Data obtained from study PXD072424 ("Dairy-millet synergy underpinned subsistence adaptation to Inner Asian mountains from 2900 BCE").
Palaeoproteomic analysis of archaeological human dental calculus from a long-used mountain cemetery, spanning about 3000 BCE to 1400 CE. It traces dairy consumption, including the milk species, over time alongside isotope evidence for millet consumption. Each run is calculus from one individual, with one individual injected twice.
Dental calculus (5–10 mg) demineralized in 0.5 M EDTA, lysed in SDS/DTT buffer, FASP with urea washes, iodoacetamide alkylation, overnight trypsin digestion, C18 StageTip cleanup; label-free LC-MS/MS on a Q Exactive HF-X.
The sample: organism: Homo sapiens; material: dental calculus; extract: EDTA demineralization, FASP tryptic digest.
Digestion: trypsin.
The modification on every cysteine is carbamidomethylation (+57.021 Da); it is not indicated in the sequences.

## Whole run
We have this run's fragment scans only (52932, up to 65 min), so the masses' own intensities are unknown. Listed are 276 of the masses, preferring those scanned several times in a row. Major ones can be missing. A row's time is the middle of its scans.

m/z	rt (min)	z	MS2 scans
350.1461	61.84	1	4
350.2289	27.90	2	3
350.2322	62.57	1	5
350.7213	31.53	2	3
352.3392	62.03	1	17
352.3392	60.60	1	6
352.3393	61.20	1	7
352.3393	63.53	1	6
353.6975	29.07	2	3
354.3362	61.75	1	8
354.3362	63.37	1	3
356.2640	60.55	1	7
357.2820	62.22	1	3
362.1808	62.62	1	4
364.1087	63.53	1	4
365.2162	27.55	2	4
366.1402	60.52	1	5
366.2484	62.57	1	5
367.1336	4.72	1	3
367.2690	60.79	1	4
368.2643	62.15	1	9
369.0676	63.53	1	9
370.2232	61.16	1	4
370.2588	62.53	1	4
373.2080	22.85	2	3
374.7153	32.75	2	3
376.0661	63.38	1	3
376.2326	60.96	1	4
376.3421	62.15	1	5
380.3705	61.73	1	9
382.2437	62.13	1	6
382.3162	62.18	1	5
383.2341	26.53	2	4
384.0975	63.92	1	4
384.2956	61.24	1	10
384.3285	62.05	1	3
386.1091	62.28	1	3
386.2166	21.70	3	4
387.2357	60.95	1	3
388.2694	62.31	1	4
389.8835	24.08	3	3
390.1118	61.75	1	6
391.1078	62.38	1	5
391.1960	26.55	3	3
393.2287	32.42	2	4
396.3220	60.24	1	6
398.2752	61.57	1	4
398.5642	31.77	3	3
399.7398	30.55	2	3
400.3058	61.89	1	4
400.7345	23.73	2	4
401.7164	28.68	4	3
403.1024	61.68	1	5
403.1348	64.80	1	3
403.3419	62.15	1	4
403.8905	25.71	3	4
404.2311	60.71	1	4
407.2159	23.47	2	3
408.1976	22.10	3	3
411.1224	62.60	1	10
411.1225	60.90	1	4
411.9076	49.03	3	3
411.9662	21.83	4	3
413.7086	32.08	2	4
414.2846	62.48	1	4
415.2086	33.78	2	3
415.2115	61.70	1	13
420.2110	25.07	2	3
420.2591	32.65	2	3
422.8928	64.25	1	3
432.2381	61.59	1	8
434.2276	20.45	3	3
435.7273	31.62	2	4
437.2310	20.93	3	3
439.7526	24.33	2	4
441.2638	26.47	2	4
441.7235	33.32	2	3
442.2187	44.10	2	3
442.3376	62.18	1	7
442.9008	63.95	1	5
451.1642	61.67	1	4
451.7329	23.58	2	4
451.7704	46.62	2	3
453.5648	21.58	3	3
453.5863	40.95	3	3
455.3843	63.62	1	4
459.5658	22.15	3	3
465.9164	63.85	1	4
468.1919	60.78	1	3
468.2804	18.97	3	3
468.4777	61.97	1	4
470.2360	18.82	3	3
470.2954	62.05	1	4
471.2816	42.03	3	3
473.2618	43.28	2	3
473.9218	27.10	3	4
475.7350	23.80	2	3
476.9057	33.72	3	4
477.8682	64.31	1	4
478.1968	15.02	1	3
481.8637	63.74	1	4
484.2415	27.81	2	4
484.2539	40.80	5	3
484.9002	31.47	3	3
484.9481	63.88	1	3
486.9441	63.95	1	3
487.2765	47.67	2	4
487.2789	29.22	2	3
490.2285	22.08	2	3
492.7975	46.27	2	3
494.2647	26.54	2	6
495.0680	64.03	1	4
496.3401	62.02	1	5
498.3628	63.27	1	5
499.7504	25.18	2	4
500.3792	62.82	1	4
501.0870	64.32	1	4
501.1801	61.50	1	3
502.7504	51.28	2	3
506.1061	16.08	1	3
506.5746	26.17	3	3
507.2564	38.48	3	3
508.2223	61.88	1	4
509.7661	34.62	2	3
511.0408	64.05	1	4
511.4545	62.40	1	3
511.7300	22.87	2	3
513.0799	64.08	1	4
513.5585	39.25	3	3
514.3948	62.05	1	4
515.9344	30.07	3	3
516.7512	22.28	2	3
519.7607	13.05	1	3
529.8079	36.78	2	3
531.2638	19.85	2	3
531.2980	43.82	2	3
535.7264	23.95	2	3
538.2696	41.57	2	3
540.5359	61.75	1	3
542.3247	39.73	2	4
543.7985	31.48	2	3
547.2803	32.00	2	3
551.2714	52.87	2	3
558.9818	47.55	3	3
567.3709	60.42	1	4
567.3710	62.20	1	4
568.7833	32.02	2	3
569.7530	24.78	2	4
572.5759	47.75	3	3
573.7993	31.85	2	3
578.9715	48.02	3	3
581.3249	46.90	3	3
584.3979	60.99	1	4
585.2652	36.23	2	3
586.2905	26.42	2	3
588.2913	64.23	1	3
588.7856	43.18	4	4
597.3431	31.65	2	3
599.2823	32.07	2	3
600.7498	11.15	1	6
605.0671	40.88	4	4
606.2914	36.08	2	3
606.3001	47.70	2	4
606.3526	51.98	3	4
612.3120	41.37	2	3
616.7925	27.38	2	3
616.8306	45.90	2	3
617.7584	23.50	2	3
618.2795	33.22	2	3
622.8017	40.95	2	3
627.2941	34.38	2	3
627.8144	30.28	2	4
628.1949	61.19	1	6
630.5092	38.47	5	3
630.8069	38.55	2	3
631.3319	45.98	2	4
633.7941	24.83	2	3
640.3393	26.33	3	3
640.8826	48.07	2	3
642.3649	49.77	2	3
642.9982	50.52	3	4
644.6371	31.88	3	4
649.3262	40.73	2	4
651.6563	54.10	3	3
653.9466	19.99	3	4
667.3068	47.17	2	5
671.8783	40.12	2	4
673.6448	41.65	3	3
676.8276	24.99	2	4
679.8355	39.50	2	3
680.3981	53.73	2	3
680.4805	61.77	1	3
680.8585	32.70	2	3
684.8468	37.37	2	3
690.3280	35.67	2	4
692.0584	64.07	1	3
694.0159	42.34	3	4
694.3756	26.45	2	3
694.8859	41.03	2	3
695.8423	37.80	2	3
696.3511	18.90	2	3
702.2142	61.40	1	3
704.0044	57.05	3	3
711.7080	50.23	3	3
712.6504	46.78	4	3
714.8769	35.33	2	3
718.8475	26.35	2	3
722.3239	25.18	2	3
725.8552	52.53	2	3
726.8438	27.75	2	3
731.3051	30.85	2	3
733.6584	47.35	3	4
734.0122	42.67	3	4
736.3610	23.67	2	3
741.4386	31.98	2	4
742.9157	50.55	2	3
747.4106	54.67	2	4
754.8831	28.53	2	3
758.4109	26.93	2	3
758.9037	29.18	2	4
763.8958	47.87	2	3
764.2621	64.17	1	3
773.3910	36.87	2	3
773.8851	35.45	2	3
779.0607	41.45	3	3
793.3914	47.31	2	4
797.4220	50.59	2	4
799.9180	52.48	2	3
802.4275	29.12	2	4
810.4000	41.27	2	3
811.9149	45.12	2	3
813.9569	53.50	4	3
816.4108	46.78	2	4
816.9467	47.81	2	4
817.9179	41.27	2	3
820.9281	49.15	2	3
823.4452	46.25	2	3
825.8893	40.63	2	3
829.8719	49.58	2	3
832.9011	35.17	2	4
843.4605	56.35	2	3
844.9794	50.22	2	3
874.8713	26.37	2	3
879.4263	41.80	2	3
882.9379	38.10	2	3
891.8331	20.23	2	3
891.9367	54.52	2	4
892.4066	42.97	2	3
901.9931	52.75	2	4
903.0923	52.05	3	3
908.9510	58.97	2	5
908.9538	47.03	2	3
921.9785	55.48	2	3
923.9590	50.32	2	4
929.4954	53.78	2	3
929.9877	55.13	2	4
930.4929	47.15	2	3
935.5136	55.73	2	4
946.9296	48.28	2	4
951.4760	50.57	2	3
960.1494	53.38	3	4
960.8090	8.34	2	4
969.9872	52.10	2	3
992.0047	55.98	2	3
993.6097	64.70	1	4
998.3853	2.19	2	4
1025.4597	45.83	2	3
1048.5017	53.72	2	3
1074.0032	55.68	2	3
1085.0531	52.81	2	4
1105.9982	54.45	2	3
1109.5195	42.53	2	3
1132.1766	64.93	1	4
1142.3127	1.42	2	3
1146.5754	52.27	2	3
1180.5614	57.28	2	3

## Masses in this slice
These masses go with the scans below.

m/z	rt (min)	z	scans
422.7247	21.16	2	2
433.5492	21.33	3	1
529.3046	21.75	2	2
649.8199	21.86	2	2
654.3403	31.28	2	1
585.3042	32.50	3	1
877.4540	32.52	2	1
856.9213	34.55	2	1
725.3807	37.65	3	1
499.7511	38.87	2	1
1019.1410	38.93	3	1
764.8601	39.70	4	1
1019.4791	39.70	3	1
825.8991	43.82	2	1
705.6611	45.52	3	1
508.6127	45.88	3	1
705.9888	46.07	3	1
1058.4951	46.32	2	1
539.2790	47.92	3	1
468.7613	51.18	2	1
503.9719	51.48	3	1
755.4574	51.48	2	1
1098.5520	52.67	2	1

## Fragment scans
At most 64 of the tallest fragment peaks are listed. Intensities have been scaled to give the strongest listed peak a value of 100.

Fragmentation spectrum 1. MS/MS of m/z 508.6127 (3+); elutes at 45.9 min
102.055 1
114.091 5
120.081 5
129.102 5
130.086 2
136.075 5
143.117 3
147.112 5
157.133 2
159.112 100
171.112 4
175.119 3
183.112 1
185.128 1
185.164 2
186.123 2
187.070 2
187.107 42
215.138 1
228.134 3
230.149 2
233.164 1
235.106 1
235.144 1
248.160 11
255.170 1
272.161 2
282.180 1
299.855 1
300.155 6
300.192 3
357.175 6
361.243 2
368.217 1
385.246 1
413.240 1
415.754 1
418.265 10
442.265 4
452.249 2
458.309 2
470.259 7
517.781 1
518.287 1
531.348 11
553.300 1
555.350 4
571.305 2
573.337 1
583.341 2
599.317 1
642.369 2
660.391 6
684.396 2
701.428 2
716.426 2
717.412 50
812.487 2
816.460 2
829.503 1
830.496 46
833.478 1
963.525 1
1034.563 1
Best hit: LNVYAFDKDGILR - 90%
Peak labels: 120.08 [imm(F)] | 136.08 [imm(Y)] | 175.12 [y(1)+] | 228.13 [b(2)+] | 458.31 [y(4)+] | 701.43 [y(6)+] | 816.46 [y(7)+] | 573.34 [y(5)+] | 1034.56 [y(9)+] | 599.32 [y(10)++] | 518.29 [y(9)++ iso1] | 517.78 [y(9)++] | 963.53 [y(8)+]

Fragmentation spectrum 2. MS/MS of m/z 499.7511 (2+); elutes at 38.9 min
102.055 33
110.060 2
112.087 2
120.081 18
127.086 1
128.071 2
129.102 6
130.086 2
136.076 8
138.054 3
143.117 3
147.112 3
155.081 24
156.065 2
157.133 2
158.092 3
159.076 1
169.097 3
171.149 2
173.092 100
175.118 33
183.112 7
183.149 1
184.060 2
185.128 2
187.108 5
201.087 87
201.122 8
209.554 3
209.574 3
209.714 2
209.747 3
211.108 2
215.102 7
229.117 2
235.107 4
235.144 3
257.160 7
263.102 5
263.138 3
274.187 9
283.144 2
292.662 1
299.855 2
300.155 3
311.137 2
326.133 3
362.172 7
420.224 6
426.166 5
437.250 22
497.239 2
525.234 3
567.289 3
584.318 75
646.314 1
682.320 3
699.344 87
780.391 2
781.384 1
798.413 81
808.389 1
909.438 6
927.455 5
Best hit: AEVDFYVR - 99%
Peak labels: 173.09 [a(2)+] | 699.34 [y(5)+] | 201.09 [b(2)+] | 798.41 [y(6)+] | 584.32 [y(4)+] | 102.06 [imm(E)] | 175.12 [y(1)+] | 437.25 [y(3)+] | 120.08 [imm(F)] | 274.19 [y(2)+] | 136.08 [imm(Y)] | 201.12 [internal-EV-CO] | 257.16 [y(2)-NH3+] | 362.17 [internal-VDF] | 215.10 [internal-VD] | 909.44 [y(7)-H2O+] | 420.22 [y(3)-NH3+] | 187.11 [internal-VD-CO] | 263.10 [internal-DF] | 927.46 [y(7)+] | 426.17 [internal-DFY] | 235.11 [internal-DF-CO] | 235.14 [internal-YV-CO] | 682.32 [y(5)-NH3+] | 158.09 [y(1)-NH3+] | 525.23 [internal-VDFY] | 567.29 [y(4)-NH3+] | 263.14 [internal-YV] | 300.16 [b(3)+] | 311.14 [internal-FY] | 211.11 [internal-EV-H2O] | 283.14 [internal-FY-CO] | 112.09 [imm(R-NH3)] | 229.12 [internal-EV] | 292.66 [y(4)++] | 781.38 [y(6)-NH3+]

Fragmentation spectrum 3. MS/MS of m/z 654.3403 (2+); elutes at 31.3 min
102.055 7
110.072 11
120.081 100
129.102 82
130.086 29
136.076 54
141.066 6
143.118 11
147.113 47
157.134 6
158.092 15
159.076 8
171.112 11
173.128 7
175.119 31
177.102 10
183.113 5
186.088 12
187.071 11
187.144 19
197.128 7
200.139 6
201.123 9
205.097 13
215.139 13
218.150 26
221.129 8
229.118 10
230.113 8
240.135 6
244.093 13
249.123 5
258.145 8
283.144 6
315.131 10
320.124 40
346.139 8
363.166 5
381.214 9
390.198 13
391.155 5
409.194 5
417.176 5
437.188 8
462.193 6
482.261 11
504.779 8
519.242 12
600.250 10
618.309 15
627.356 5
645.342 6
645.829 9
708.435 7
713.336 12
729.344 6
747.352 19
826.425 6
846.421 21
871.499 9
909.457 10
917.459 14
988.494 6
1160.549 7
Best hit: NANHYLITYAK - 99%
Peak labels: 129.10 [y(1)-H2O+] | 136.08 [imm(Y)] | 147.11 [y(1)+] | 130.09 [y(1)-NH3+] | 218.15 [y(2)+] | 158.09 [a(2)+] | 186.09 [b(2)+] | 713.34 [b(6)+] | 110.07 [imm(H)] | 482.26 [y(4)+] | 909.46 [b(8)-H2O+] | 600.25 [b(5)+] | 201.12 [y(2)-NH3+] | 645.83 [prec-NH3++] | 381.21 [y(3)+] | 871.50 [y(7)+] | 437.19 [b(4)+] | 504.78 [y(8)++] | 708.44 [y(6)+] | 645.34 [prec-H2O++] | 826.43 [b(7)+] | 200.14 [y(2)-H2O+] | 409.19 [a(4)+]

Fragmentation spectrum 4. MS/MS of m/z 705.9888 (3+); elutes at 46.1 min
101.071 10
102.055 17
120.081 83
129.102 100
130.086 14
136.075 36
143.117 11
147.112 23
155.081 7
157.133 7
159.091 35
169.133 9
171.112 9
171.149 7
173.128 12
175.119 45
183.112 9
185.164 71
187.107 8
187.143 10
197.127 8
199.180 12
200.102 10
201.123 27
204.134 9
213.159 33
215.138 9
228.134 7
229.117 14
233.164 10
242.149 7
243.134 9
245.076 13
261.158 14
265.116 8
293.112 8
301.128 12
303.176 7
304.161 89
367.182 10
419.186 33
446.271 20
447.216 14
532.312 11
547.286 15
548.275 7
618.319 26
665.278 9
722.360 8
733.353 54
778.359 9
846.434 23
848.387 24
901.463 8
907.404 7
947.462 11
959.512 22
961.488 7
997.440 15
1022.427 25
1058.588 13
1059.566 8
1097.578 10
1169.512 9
Best hit: KYEEDIEDFVDWKN[Deamidated]Q[Deamidated]R - 99%
Peak labels: 304.16 [y(2)+] | 120.08 [imm(F)] | 733.35 [y(5)+] | 175.12 [y(1)+] | 136.08 [imm(Y)] | 159.09 [imm(W)] | 419.19 [y(3)+] | 201.12 [internal-DI-CO] | 1022.43 [b(8)+] | 848.39 [y(6)+] | 102.06 [imm(E)] | 547.29 [y(4)+] | 229.12 [internal-DI] | 245.08 [internal-ED] | 947.46 [y(7)+] | 367.18 [y(5)++] | 1169.51 [b(9)+] | 215.14 [internal-IE-CO] | 243.13 [internal-IE] | 778.36 [b(6)+] | 665.28 [b(5)+] | 265.12 [internal-YE-CO] | 293.11 [internal-YE] | 907.40 [b(7)+]

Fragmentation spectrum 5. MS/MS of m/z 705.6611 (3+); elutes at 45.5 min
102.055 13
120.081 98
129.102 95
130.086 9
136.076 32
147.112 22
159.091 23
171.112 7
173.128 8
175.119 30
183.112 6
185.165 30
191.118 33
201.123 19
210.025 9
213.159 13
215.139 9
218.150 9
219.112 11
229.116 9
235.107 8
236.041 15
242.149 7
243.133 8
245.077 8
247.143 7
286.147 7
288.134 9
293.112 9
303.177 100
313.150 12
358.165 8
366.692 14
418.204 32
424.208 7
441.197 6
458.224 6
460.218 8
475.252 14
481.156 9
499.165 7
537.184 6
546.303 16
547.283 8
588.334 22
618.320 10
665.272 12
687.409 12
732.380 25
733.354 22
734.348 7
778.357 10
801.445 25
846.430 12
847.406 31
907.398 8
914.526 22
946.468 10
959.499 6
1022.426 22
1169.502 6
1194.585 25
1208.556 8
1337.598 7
Relative to scan 4, the neutral mass is about 0.98 Da lighter. Shared peaks include that scan's b(5)+, b(6)+, b(7)+, b(8)+, b(9)+ and y(1)+. Moved by the same mass, divided by the ion's charge: that scan's y(2)+ to 303.18, y(3)+ to 418.20, y(4)+ to 546.30, y(5)+ to 732.38, y(5)++ to 366.69.
Best hit: KYEEDIEDFVDWKN[Deamidated]QR - 98%
Peak labels: 303.18 [y(2)+] | 120.08 [imm(F)] | 418.20 [y(3)+] | 136.08 [imm(Y)] | 847.41 [y(6)+] | 175.12 [y(1)+] | 732.38 [y(5)+] | 159.09 [imm(W)] | 1022.43 [b(8)+] | 201.12 [internal-DI-CO] | 546.30 [y(4)+] | 366.69 [y(5)++] | 102.06 [imm(E)] | 665.27 [b(5)+] | 778.36 [b(6)+] | 946.47 [y(7)+] | 215.14 [internal-IE-CO] | 229.12 [internal-DI] | 293.11 [internal-YE] | 547.28 [y(8)++] | 245.08 [internal-ED] | 243.13 [internal-IE] | 907.40 [b(7)+] | 1208.56 [y(9)+] | 424.21 [y(6)++] | 247.14 [internal-FV] | 286.15 [y(2)-NH3+] | 1337.60 [y(10)+] | 1169.50 [b(9)+] | 537.18 [internal-YEED]

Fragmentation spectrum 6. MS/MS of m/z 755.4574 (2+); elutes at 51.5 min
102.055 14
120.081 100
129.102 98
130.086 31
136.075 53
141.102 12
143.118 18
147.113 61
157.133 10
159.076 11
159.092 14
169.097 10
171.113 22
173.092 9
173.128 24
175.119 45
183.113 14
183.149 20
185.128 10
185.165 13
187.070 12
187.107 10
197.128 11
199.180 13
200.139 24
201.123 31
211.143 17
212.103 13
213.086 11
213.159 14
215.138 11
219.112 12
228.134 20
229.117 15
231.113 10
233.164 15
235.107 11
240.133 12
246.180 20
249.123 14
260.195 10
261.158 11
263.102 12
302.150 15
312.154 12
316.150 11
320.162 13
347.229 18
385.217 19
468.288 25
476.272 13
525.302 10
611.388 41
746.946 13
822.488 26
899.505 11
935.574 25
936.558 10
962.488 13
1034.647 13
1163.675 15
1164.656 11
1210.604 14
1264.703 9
Best hit: RLDLIPNLVETVK - 99%
Peak labels: 129.10 [y(1)-H2O+] | 147.11 [y(1)+] | 611.39 [b(5)+] | 130.09 [y(1)-NH3+] | 822.49 [b(7)+] | 935.57 [b(8)+] | 468.29 [b(8)++] | 246.18 [y(2)+] | 385.22 [b(3)+] | 347.23 [y(3)+] | 1163.68 [b(10)+] | 102.06 [imm(E)] | 1034.65 [b(9)+] | 746.95 [prec-NH3++] | 476.27 [y(4)+] | 899.51 [y(8)+] | 1264.70 [b(11)+]

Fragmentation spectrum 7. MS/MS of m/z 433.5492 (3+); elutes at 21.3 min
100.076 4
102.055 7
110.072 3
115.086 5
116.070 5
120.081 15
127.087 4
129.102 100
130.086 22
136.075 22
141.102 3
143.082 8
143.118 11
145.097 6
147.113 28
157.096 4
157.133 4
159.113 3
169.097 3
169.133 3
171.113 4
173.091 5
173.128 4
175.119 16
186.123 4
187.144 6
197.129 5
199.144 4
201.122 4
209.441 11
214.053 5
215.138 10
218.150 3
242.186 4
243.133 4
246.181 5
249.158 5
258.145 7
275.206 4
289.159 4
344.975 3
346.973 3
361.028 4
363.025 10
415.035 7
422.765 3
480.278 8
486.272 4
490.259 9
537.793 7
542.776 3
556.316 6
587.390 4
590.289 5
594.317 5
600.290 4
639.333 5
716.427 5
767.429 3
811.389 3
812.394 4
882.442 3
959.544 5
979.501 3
Best hit: ATM[Oxidation]PDKSYLEK - 99%
Peak labels: 129.10 [y(1)-H2O+] | 147.11 [y(1)+] | 130.09 [y(1)-NH3+] | 136.08 [imm(Y)] | 490.26 [y(8)++] | 102.06 [imm(E)] | 258.15 [y(2)-H2O+] | 145.10 [a(2)+] | 173.09 [b(2)+] | 639.33 [y(5)+] | 767.43 [y(6)+] | 979.50 [y(8)+]

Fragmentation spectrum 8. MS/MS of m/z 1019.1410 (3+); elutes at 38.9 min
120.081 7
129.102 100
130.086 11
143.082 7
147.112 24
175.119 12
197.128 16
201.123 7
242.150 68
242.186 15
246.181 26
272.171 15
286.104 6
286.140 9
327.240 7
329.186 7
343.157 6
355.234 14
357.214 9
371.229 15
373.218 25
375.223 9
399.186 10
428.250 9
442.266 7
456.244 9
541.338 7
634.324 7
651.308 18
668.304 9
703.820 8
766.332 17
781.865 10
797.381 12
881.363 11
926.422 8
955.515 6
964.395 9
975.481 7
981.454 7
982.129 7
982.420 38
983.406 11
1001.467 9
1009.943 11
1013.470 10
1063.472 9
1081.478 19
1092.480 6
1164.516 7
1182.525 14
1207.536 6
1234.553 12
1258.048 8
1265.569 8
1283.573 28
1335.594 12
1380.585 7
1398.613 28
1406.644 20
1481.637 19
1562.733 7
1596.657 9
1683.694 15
Best hit: IKEGLTETTFEEDGVATGNHEYCVEVK - 99%
Peak labels: 129.10 [y(1)-H2O+] | 1398.61 [y(25)-H2O++] | 246.18 [y(2)+] | 147.11 [y(1)+] | 1406.64 [y(12)+] | 371.23 [b(3)+] | 242.19 [b(2)+] | 797.38 [y(6)+] | 1335.59 [y(11)+] | 1234.55 [y(10)+] | 130.09 [y(1)-NH3+] | 781.87 [y(14)++] | 1013.47 [prec-NH3+++] | 428.25 [b(4)+] | 375.22 [y(3)+] | 357.21 [y(3)-H2O+] | 668.30 [y(11)++] | 926.42 [y(7)+] | 1258.05 [y(22)++] | 703.82 [y(12)++] | 541.34 [b(5)+] | 634.32 [y(5)+] | 120.08 [imm(F)] | 981.45 [y(26)+++] | 1562.73 [y(14)+] | 1207.54 [y(21)++] | 955.52 [b(9)-H2O+] | 1092.48 [y(19)++]

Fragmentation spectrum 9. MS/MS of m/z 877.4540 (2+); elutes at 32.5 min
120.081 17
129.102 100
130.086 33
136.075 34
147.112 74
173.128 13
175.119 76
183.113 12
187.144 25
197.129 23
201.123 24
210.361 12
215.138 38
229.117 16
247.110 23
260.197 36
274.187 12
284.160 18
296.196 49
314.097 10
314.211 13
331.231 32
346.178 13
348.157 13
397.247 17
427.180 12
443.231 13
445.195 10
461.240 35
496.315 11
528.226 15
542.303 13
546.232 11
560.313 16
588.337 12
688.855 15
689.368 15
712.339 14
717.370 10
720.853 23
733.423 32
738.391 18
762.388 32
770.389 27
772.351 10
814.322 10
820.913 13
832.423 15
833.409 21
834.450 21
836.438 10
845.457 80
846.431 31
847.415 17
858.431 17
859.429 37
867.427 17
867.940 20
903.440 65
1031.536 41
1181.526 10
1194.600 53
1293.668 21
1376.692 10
Best hit: LTVM[Oxidation]VYKGEQ[Deamidated]QEAIK - 95%
Peak labels: 129.10 [y(1)-H2O+] | 845.46 [prec-CH4SO++] | 147.11 [y(1)+] | 903.44 [y(8)+] | 1194.60 [y(10)+] | 296.20 [b(3)-H2O+] | 1031.54 [y(9)+] | 215.14 [b(2)+] | 260.20 [y(2)+] | 461.24 [b(4)+] | 136.08 [imm(Y)] | 130.09 [y(1)-NH3+] | 331.23 [y(3)+] | 846.43 [y(7)+] | 770.39 [y(13)++] | 187.14 [a(2)+] | 201.12 [internal-TV] | 197.13 [b(2)-H2O+] | 247.11 [internal-VM[Oxidation]] | 720.85 [y(12)++] | 1293.67 [y(11)+] | 834.45 [b(7)-NH3+] | 738.39 [y(13)-CH4SO++] | 397.25 [b(4)-CH4SO+] | 560.31 [b(5)+] | 688.86 [y(12)-CH4SO++] | 712.34 [b(12)++] | 173.13 [internal-TV-CO] | 314.21 [b(3)+] | 542.30 [b(5)-H2O+] | 443.23 [b(4)-H2O+] | 820.91 [y(14)++] | 346.18 [internal-VM[Oxidation]V] | 348.16 [internal-TVM[Oxidation]] | 588.34 [y(5)+] | 183.11 [internal-TV-H2O] | 496.32 [b(5)-CH4SO+] | 717.37 [y(6)+]

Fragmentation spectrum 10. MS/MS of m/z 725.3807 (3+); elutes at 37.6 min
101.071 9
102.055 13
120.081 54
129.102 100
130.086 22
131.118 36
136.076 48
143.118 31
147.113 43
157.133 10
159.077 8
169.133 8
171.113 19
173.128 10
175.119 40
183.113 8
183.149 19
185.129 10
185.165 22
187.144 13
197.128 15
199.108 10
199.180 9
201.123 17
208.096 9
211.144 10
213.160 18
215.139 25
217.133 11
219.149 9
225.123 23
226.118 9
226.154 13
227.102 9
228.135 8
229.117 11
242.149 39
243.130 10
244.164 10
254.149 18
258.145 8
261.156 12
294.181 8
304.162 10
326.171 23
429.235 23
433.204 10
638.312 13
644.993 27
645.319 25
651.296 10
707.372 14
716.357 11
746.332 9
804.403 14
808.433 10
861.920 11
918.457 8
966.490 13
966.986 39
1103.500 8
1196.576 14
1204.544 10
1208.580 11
Best hit: LQPLDFKEN[Deamidated]AEQ[Deamidated]SRAAINK - 45%; alternatively LQPLDFKENAEQ[Deamidated]SRAAIN[Deamidated]K - 15%; alternatively LQPLDFKEN[Deamidated]AEQSRAAIN[Deamidated]K - 10%
Peak labels (first sequence): 129.10 [y(1)-H2O+] | 120.08 [imm(F)] | 147.11 [y(1)+] | 242.15 [b(2)+] | 966.99 [y(17)++] | 644.99 [y(17)+++] | 225.12 [b(2)-NH3+] | 326.17 [internal-PLD] | 130.09 [y(1)-NH3+] | 804.40 [y(14)++] | 102.06 [imm(E)] | 261.16 [y(2)+] | 861.92 [y(15)++] | 101.07 [imm(Q)] | 918.46 [y(16)++]

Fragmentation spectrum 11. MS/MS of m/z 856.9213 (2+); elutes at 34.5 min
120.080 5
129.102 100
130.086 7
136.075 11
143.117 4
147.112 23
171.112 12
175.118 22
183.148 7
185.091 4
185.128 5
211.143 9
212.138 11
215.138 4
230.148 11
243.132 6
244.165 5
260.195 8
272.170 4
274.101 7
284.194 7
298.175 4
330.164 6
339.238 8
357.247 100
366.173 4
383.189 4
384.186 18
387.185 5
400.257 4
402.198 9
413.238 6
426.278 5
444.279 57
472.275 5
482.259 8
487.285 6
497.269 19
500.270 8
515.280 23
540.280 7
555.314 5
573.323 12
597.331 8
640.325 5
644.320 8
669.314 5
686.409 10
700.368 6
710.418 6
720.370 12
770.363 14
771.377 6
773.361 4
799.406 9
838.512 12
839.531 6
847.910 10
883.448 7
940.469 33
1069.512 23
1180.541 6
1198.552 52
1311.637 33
Best hit: DGTKIQ[Deamidated]EGLTETTYR - 99%
Peak labels: 1198.55 [y(10)+] | 1311.64 [y(11)+] | 940.47 [y(8)+] | 515.28 [b(5)+] | 1069.51 [y(9)+] | 175.12 [y(1)+] | 497.27 [b(5)-H2O+] | 384.19 [b(4)-H2O+] | 770.36 [y(6)+] | 720.37 [y(12)++] | 136.08 [imm(Y)] | 847.91 [prec-H2O++] | 799.41 [y(14)++] | 402.20 [b(4)+] | 500.27 [internal-KIQ[Deamidated]E] | 644.32 [b(6)+] | 540.28 [y(4)+] | 883.45 [y(7)+] | 274.10 [b(3)+] | 1180.54 [y(10)-H2O+] | 487.29 [a(5)+] | 669.31 [y(5)+] | 387.19 [b(7)++] | 472.28 [internal-TKIQ[Deamidated]] | 773.36 [b(7)+]

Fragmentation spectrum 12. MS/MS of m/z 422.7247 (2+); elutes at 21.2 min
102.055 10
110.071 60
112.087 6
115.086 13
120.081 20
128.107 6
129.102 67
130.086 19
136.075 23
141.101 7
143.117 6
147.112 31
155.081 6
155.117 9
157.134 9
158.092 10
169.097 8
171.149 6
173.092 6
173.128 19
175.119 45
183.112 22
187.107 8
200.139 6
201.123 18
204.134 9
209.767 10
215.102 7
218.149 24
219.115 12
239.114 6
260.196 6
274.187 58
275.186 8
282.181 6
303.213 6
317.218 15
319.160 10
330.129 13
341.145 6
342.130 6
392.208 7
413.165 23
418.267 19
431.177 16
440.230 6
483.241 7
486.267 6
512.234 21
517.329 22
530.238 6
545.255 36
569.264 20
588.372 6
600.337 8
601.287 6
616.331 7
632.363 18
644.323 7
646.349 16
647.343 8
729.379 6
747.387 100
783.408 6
Best hit: VTVPEN[Deamidated]GK - 98%
Peak labels: 129.10 [y(1)-H2O+] | 545.26 [y(5)+] | 147.11 [y(1)+] | 183.11 [b(2)-H2O+] | 130.09 [y(1)-NH3+] | 173.13 [a(2)+] | 201.12 [b(2)+] | 431.18 [y(4)-NH3+] | 102.06 [imm(E)] | 319.16 [y(3)+] | 204.13 [y(2)+] | 187.11 [y(2)-NH3+] | 644.32 [y(6)+] | 282.18 [b(3)-H2O+]

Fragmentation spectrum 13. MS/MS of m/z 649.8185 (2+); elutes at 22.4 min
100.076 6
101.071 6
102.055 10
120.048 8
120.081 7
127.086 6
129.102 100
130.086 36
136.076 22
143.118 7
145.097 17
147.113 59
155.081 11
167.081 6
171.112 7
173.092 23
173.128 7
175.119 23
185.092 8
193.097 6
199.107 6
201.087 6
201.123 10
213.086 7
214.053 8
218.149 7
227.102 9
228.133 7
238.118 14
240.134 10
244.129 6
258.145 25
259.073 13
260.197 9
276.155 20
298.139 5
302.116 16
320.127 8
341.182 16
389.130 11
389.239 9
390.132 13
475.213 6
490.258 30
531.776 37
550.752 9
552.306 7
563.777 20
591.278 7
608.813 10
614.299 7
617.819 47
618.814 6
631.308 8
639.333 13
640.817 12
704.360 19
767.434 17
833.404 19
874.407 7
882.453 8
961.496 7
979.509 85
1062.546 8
Same neutral mass as scan 7, at another charge. The peaks in common include scan 7's b(2)+, y(1)+, y(5)+, y(6)+, y(8)+ and y(8)++.
Best hit: ATM[Oxidation]PDKSYLEK - 99%
Peak labels: 129.10 [y(1)-H2O+] | 979.51 [y(8)+] | 147.11 [y(1)+] | 617.82 [prec-CH4SO++] | 531.78 [y(9)-CH4SO++] | 130.09 [y(1)-NH3+] | 490.26 [y(8)++] | 258.15 [y(2)-H2O+] | 173.09 [b(2)+] | 136.08 [imm(Y)] | 563.78 [y(9)++] | 276.16 [y(2)+] | 704.36 [internal-PDKSYL] | 145.10 [a(2)+] | 767.43 [y(6)+] | 341.18 [internal-PDK] | 302.12 [b(3)-H2O+] | 639.33 [y(5)+] | 640.82 [prec-H2O++] | 155.08 [b(2)-H2O+] | 102.06 [imm(E)] | 389.24 [y(3)+] | 1062.55 [y(9)-CH4SO+] | 185.09 [internal-PD-CO] | 882.45 [y(7)+] | 320.13 [b(3)+] | 213.09 [internal-PD] | 591.28 [internal-PDKSY] | 552.31 [y(4)+] | 614.30 [y(10)++] | 961.50 [y(8)-H2O+] | 244.13 [internal-DK]

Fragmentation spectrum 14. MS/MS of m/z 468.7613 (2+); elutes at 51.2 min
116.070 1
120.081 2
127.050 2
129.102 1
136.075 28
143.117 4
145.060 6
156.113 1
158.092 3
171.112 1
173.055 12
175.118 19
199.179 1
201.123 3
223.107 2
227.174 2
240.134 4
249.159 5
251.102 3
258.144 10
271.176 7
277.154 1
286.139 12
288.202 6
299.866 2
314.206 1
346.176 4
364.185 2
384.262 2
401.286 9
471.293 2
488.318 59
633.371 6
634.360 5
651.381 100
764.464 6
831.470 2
Best hit: DGLYSLLR - 99%
Peak labels: 651.38 [y(5)+] | 488.32 [y(4)+] | 136.08 [imm(Y)] | 175.12 [y(1)+] | 286.14 [b(3)+] | 173.06 [b(2)+] | 258.14 [a(3)+] | 401.29 [y(3)+] | 271.18 [y(2)-NH3+] | 288.20 [y(2)+] | 633.37 [y(5)-H2O+] | 145.06 [a(2)+] | 764.46 [y(6)+] | 249.16 [internal-LY-CO] | 634.36 [y(5)-NH3+] | 346.18 [internal-LYS-H2O] | 143.12 [internal-GL-CO] | 251.10 [internal-YS] | 201.12 [internal-SL] | 158.09 [y(1)-NH3+] | 364.19 [internal-LYS] | 384.26 [y(3)-NH3+] | 223.11 [internal-YS-CO] | 471.29 [y(4)-NH3+] | 227.17 [internal-LL] | 199.18 [internal-LL-CO] | 277.15 [internal-LY] | 171.11 [internal-GL] | 314.21 [internal-SLL]

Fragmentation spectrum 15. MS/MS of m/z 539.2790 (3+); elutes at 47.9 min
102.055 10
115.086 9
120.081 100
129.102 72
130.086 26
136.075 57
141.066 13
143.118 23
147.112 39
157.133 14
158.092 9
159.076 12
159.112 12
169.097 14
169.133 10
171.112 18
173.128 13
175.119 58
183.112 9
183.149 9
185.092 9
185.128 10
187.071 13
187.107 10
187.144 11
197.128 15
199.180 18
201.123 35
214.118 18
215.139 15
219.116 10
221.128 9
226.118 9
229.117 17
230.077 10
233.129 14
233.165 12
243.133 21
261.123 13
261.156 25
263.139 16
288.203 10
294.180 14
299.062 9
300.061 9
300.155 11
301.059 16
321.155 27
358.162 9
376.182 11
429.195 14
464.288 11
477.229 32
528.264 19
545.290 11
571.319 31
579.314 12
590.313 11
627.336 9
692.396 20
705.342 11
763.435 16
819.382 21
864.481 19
Best hit: ADIEVVAVNDLTDNK - 99%
Peak labels: 129.10 [y(1)-H2O+] | 147.11 [y(1)+] | 477.23 [y(4)+] | 130.09 [y(1)-NH3+] | 261.16 [y(2)+] | 819.38 [y(7)+] | 528.26 [b(5)+] | 429.20 [b(4)+] | 187.07 [b(2)+] | 159.08 [a(2)+] | 376.18 [y(3)+] | 590.31 [y(5)+] | 300.16 [b(3)+] | 705.34 [y(6)+] | 102.06 [imm(E)] | 627.34 [b(6)+] | 358.16 [internal-DIE]

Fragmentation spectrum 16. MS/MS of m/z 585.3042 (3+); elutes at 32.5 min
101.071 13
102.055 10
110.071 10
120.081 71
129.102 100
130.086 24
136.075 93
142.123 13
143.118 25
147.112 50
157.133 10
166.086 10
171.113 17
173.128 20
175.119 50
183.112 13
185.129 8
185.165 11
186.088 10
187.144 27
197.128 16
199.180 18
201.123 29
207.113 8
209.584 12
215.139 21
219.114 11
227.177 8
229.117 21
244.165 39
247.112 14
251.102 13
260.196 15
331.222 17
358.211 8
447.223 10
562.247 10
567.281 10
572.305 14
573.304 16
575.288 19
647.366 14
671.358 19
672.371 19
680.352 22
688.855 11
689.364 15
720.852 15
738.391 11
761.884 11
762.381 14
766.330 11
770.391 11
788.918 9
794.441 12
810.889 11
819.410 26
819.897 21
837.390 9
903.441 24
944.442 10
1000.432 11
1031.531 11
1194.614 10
Same neutral mass as scan 9, at another charge and at about the same time. Recurring here: scan 9's b(2)+, y(1)+, y(2)+, y(8)+, y(9)+, y(12)++ and y(13)++.
Best hit: LTVM[Oxidation]VYKGEQ[Deamidated]QEAIK - 55%; alternatively LTVM[Oxidation]VYKGEQQ[Deamidated]EAIK - 40%
Peak labels (first sequence): 129.10 [y(1)-H2O+] | 136.08 [imm(Y)] | 147.11 [y(1)+] | 187.14 [a(2)+] | 903.44 [y(8)+] | 130.09 [y(1)-NH3+] | 215.14 [b(2)+] | 197.13 [b(2)-H2O+] | 720.85 [y(12)++] | 260.20 [y(2)+] | 762.38 [y(13)-NH3++ iso1] | 101.07 [imm(Q)] | 738.39 [y(13)-CH4SO++] | 761.88 [y(13)-NH3++] | 770.39 [y(13)++] | 688.86 [y(12)-CH4SO++] | 1031.53 [y(9)+] | 102.06 [imm(E)]

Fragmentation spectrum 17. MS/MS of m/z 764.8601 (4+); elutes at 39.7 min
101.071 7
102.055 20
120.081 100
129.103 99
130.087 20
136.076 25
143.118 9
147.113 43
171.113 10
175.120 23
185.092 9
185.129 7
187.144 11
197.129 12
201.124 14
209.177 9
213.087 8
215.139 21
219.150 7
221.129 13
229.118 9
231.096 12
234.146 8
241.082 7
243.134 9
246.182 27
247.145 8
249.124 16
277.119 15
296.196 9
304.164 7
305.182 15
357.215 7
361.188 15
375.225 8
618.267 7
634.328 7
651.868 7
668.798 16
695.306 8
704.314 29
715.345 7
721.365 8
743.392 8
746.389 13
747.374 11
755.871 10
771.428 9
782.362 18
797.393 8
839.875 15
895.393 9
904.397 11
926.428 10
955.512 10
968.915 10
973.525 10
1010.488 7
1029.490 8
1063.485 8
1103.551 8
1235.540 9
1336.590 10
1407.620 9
Compared with scan 8, this peptide measures about 1.01 Da heavier. The peaks in common include that scan's y(1)+, y(2)+, y(3)+, y(5)+, y(6)+ and y(7)+. Shifted by that mass, divided by the ion's charge: scan 8's y(10)+ to 1235.54, y(11)+ to 1336.59, y(11)++ to 668.80, y(12)++ to 704.31, y(14)++ to 782.36.
Best hit: IKEGLTETTFEEDGVATGN[Deamidated]HEYCVEVK - 95%
Peak labels: 120.08 [imm(F)] | 129.10 [y(1)-H2O+] | 147.11 [y(1)+] | 704.31 [y(12)++] | 246.18 [y(2)+] | 136.08 [imm(Y)] | 215.14 [internal-LT] | 130.09 [y(1)-NH3+] | 102.06 [imm(E)] | 782.36 [y(14)++] | 668.80 [y(11)++] | 249.12 [internal-TF] | 277.12 [internal-FE] | 839.88 [y(15)++] | 201.12 [internal-VE-CO] | 221.13 [internal-TF-CO] | 197.13 [internal-LT-H2O] | 904.40 [y(16)++] | 187.14 [internal-LT-CO] | 973.53 [b(9)+] | 171.11 [internal-GL] | 955.51 [b(9)-H2O+] | 926.43 [y(7)+] | 968.92 [y(17)++] | 1336.59 [y(11)+] | 1407.62 [y(12)+] | 895.39 [y(16)-H2O++] | 229.12 [internal-VE] | 771.43 [b(7)+] | 143.12 [internal-GL-CO] | 1235.54 [y(10)+] | 1103.55 [b(10)-NH3+] | 797.39 [y(6)+] | 375.23 [y(3)+] | 1063.49 [y(8)+] | 695.31 [y(18)+++] | 634.33 [y(5)+] | 618.27 [y(10)++] | 357.22 [y(3)-H2O+]

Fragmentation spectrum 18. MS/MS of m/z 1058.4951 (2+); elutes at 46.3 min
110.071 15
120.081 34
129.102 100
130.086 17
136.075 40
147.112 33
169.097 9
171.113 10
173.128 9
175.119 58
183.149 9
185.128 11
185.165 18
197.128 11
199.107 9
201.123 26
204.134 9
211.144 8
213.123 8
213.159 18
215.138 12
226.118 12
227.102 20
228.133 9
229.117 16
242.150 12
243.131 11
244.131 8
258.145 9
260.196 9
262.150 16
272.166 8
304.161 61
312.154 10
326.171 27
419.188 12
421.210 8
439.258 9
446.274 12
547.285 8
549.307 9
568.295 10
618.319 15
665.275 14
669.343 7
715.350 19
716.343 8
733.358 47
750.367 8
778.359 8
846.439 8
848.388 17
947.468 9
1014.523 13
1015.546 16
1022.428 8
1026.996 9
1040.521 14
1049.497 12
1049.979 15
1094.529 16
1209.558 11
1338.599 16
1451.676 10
Best hit: KYEEDIEDFVDWKNQ[Deamidated]R at M+1 - 35%; alternatively KYEEDIEDFVDWKNQR at M+2 - 20%
Peak labels (first sequence): 304.16 [y(2)+] | 175.12 [y(1)+] | 136.08 [imm(Y)] | 120.08 [imm(F)] | 715.35 [y(5)-NH3+] | 665.28 [b(5)+] | 750.37 [a(6)+] | 1022.43 [b(8)+] | 778.36 [b(6)+] | 421.21 [b(3)+]

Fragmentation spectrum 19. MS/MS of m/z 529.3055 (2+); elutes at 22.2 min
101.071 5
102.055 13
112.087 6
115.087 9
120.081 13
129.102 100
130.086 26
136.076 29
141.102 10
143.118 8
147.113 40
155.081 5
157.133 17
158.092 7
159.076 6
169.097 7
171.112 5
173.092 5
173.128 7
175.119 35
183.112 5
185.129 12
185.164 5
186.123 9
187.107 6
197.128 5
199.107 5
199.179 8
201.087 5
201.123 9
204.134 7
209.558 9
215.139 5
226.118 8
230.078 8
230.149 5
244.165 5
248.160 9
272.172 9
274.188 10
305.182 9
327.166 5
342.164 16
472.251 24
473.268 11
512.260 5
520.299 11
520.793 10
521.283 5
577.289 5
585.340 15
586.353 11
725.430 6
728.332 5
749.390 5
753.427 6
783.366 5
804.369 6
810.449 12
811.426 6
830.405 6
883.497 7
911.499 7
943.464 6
Best hit: RTVDLPAGTK - 99%
Peak labels: 129.10 [y(1)-H2O+] | 147.11 [y(1)+] | 130.09 [y(1)-NH3+] | 472.25 [b(4)+] | 585.34 [b(5)+] | 810.45 [b(8)+] | 520.30 [prec-H2O++] | 473.27 [y(5)+] | 586.35 [y(6)+] | 520.79 [prec-NH3++] | 305.18 [y(3)+] | 248.16 [y(2)+] | 226.12 [internal-PAG] | 911.50 [b(9)+] | 883.50 [y(9)-H2O+] | 725.43 [a(7)+] | 753.43 [b(7)+] | 112.09 [imm(R-NH3)] | 327.17 [internal-PAGT] | 230.15 [y(2)-H2O+]

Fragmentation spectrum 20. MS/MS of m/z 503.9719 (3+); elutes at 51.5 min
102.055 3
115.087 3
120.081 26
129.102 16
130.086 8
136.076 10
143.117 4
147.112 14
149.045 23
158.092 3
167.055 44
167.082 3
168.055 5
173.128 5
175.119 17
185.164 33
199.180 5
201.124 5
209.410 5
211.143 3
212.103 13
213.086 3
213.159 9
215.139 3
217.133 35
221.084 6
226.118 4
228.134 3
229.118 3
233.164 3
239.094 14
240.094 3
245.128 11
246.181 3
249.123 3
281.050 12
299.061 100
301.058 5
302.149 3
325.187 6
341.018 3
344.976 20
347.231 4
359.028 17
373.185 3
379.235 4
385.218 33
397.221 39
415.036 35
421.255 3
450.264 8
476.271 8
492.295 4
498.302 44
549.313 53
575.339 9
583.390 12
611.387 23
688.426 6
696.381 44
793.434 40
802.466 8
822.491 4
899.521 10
The same neutral mass as scan 6, in a different charge state and at about the same time. Recurring here: scan 6's b(3)+, b(5)+, b(7)+, y(1)+, y(2)+, y(3)+, y(4)+ and y(8)+.
Best hit: RLDLIPNLVETVK - 99%
Peak labels: 498.30 [b(4)+] | 385.22 [b(3)+] | 611.39 [b(5)+] | 129.10 [y(1)-H2O+] | 147.11 [y(1)+] | 583.39 [a(5)+] | 899.52 [y(8)+] | 575.34 [y(5)+] | 450.26 [y(8)++] | 476.27 [y(4)+] | 130.09 [y(1)-NH3+] | 802.47 [y(7)+] | 325.19 [internal-IPN] | 688.43 [y(6)+] | 347.23 [y(3)+] | 822.49 [b(7)+] | 246.18 [y(2)+] | 102.06 [imm(E)]

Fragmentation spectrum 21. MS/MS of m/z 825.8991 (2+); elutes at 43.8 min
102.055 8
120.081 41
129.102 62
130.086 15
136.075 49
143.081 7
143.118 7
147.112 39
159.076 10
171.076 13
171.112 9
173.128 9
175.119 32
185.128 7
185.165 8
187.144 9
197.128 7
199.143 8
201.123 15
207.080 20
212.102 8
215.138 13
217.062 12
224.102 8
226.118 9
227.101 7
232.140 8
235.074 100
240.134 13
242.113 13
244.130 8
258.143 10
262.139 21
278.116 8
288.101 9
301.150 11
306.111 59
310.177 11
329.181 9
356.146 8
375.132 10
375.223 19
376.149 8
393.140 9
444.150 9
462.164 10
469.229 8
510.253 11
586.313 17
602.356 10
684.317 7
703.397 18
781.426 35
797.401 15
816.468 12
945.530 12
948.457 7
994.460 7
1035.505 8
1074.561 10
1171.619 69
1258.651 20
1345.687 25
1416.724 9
Best hit: M[Oxidation]SASSPEELTNIIDK - 99%
Peak labels: 235.07 [b(2)+] | 1171.62 [y(10)+] | 129.10 [y(1)-H2O+] | 306.11 [b(3)+] | 147.11 [y(1)+] | 1345.69 [y(12)+] | 262.14 [y(2)+] | 1258.65 [y(11)+] | 207.08 [a(2)+] | 375.22 [y(3)+] | 703.40 [y(6)+] | 586.31 [y(10)++] | 130.09 [y(1)-NH3+] | 171.08 [b(2)-CH4SO+] | 215.14 [internal-LT] | 242.11 [b(3)-CH4SO+] | 217.06 [b(2)-H2O+] | 945.53 [y(8)+] | 602.36 [y(5)+] | 1074.56 [y(9)+] | 462.16 [b(5)-H2O+] | 375.13 [b(4)-H2O+] | 159.08 [internal-SA] | 393.14 [b(4)+] | 187.14 [internal-LT-CO] | 1416.72 [y(13)+] | 329.18 [internal-LTN] | 288.10 [b(3)-H2O+] | 102.06 [imm(E)] | 278.12 [a(3)+] | 469.23 [internal-PEEL] | 356.15 [internal-PEE] | 244.13 [y(2)-H2O+] | 684.32 [internal-PEELTN] | 197.13 [internal-LT-H2O] | 227.10 [internal-PE]

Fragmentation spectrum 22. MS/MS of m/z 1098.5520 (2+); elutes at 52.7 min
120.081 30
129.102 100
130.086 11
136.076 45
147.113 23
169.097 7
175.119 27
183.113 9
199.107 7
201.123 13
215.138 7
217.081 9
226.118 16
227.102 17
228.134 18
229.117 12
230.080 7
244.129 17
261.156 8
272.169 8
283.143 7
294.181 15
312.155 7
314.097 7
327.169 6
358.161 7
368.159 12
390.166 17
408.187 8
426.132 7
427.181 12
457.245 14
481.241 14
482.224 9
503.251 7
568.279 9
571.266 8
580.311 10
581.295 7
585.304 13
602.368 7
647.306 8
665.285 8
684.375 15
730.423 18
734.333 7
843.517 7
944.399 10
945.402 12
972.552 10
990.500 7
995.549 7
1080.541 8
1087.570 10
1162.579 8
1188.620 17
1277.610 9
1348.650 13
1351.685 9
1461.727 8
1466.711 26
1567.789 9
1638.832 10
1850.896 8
Best hit: LN[Deamidated]ESIADETN[Deamidated]LTLTVVGYNK - 70%; alternatively LN[Deamidated]ESIADETNLTLTVVGYN[Deamidated]K - 10%
Peak labels (first sequence): 129.10 [y(1)-H2O+] | 136.08 [imm(Y)] | 147.11 [y(1)+] | 244.13 [y(2)-NH3+] | 481.24 [y(4)+] | 201.12 [a(2)+] | 427.18 [b(4)-H2O+] | 229.12 [b(2)+] | 130.09 [y(1)-NH3+] | 1638.83 [y(15)+] | 580.31 [y(5)+] | 1567.79 [y(14)+] | 261.16 [y(2)+] | 358.16 [b(3)+]

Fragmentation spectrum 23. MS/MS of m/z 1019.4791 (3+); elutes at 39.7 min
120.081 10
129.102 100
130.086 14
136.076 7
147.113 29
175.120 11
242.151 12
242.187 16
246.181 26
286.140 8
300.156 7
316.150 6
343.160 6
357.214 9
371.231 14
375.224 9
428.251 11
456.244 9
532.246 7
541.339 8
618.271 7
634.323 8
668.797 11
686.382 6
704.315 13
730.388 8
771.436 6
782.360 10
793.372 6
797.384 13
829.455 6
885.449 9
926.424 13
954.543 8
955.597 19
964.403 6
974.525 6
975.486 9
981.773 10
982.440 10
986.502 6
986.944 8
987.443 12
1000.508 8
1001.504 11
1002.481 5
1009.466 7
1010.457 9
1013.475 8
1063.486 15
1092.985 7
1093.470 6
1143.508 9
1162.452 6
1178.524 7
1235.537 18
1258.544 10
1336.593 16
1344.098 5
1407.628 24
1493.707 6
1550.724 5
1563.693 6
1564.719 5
Same neutral mass as scan 17, in a different charge state and at about the same time. The peaks in common include that scan's y(8)+, y(10)+, y(10)++, y(11)+, y(11)++, y(12)+, y(12)++ and y(14)++.
Best hit: IKEGLTETTFEEDGVATGN[Deamidated]HEYCVEVK - 99%
Peak labels: 129.10 [y(1)-H2O+] | 147.11 [y(1)+] | 246.18 [y(2)+] | 1407.63 [y(12)+] | 1235.54 [y(10)+] | 1336.59 [y(11)+] | 242.19 [b(2)+] | 1063.49 [y(8)+] | 130.09 [y(1)-NH3+] | 371.23 [b(3)+] | 797.38 [y(6)+] | 704.32 [y(12)++] | 926.42 [y(7)+] | 428.25 [b(4)+] | 668.80 [y(11)++] | 782.36 [y(14)++] | 981.77 [y(26)+++] | 1258.54 [y(22)++] | 120.08 [imm(F)] | 1143.51 [y(20)++] | 357.21 [y(3)-H2O+] | 375.22 [y(3)+] | 541.34 [b(5)+] | 634.32 [y(5)+] | 1013.48 [prec-H2O+++] | 618.27 [y(10)++] | 1092.99 [y(19)++] | 532.25 [y(8)++] | 300.16 [internal-EGL] | 1178.52 [y(9)+] | 136.08 [imm(Y)] | 1563.69 [y(14)+] | 771.44 [b(7)+] | 343.16 [internal-DGVA] | 1493.71 [b(13)+] | 1550.72 [b(14)+]

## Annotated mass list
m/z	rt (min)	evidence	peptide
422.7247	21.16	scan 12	VTVPEN[Deamidated]GK
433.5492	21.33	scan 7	ATM[Oxidation]PDKSYLEK
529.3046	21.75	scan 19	RTVDLPAGTK
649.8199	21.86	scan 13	ATM[Oxidation]PDKSYLEK
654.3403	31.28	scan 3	NANHYLITYAK
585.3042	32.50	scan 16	LTVM[Oxidation]VYKGEQ[Deamidated]QEAIK (site uncertain)
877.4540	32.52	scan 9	LTVM[Oxidation]VYKGEQ[Deamidated]QEAIK
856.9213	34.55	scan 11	DGTKIQ[Deamidated]EGLTETTYR
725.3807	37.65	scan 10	LQPLDFKEN[Deamidated]AEQ[Deamidated]SRAAINK (only a guess)
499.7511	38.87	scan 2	AEVDFYVR
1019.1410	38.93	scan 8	IKEGLTETTFEEDGVATGNHEYCVEVK
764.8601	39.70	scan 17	IKEGLTETTFEEDGVATGN[Deamidated]HEYCVEVK
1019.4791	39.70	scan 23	IKEGLTETTFEEDGVATGN[Deamidated]HEYCVEVK
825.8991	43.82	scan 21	M[Oxidation]SASSPEELTNIIDK
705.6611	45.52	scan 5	KYEEDIEDFVDWKN[Deamidated]QR
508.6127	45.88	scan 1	LNVYAFDKDGILR
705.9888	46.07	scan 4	KYEEDIEDFVDWKN[Deamidated]Q[Deamidated]R
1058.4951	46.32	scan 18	KYEEDIEDFVDWKNQ[Deamidated]R at M+1 (only a guess)
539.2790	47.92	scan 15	ADIEVVAVNDLTDNK
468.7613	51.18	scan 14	DGLYSLLR
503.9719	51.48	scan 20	RLDLIPNLVETVK
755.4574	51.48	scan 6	RLDLIPNLVETVK
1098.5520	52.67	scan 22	LN[Deamidated]ESIADETN[Deamidated]LTLTVVGYNK (site uncertain)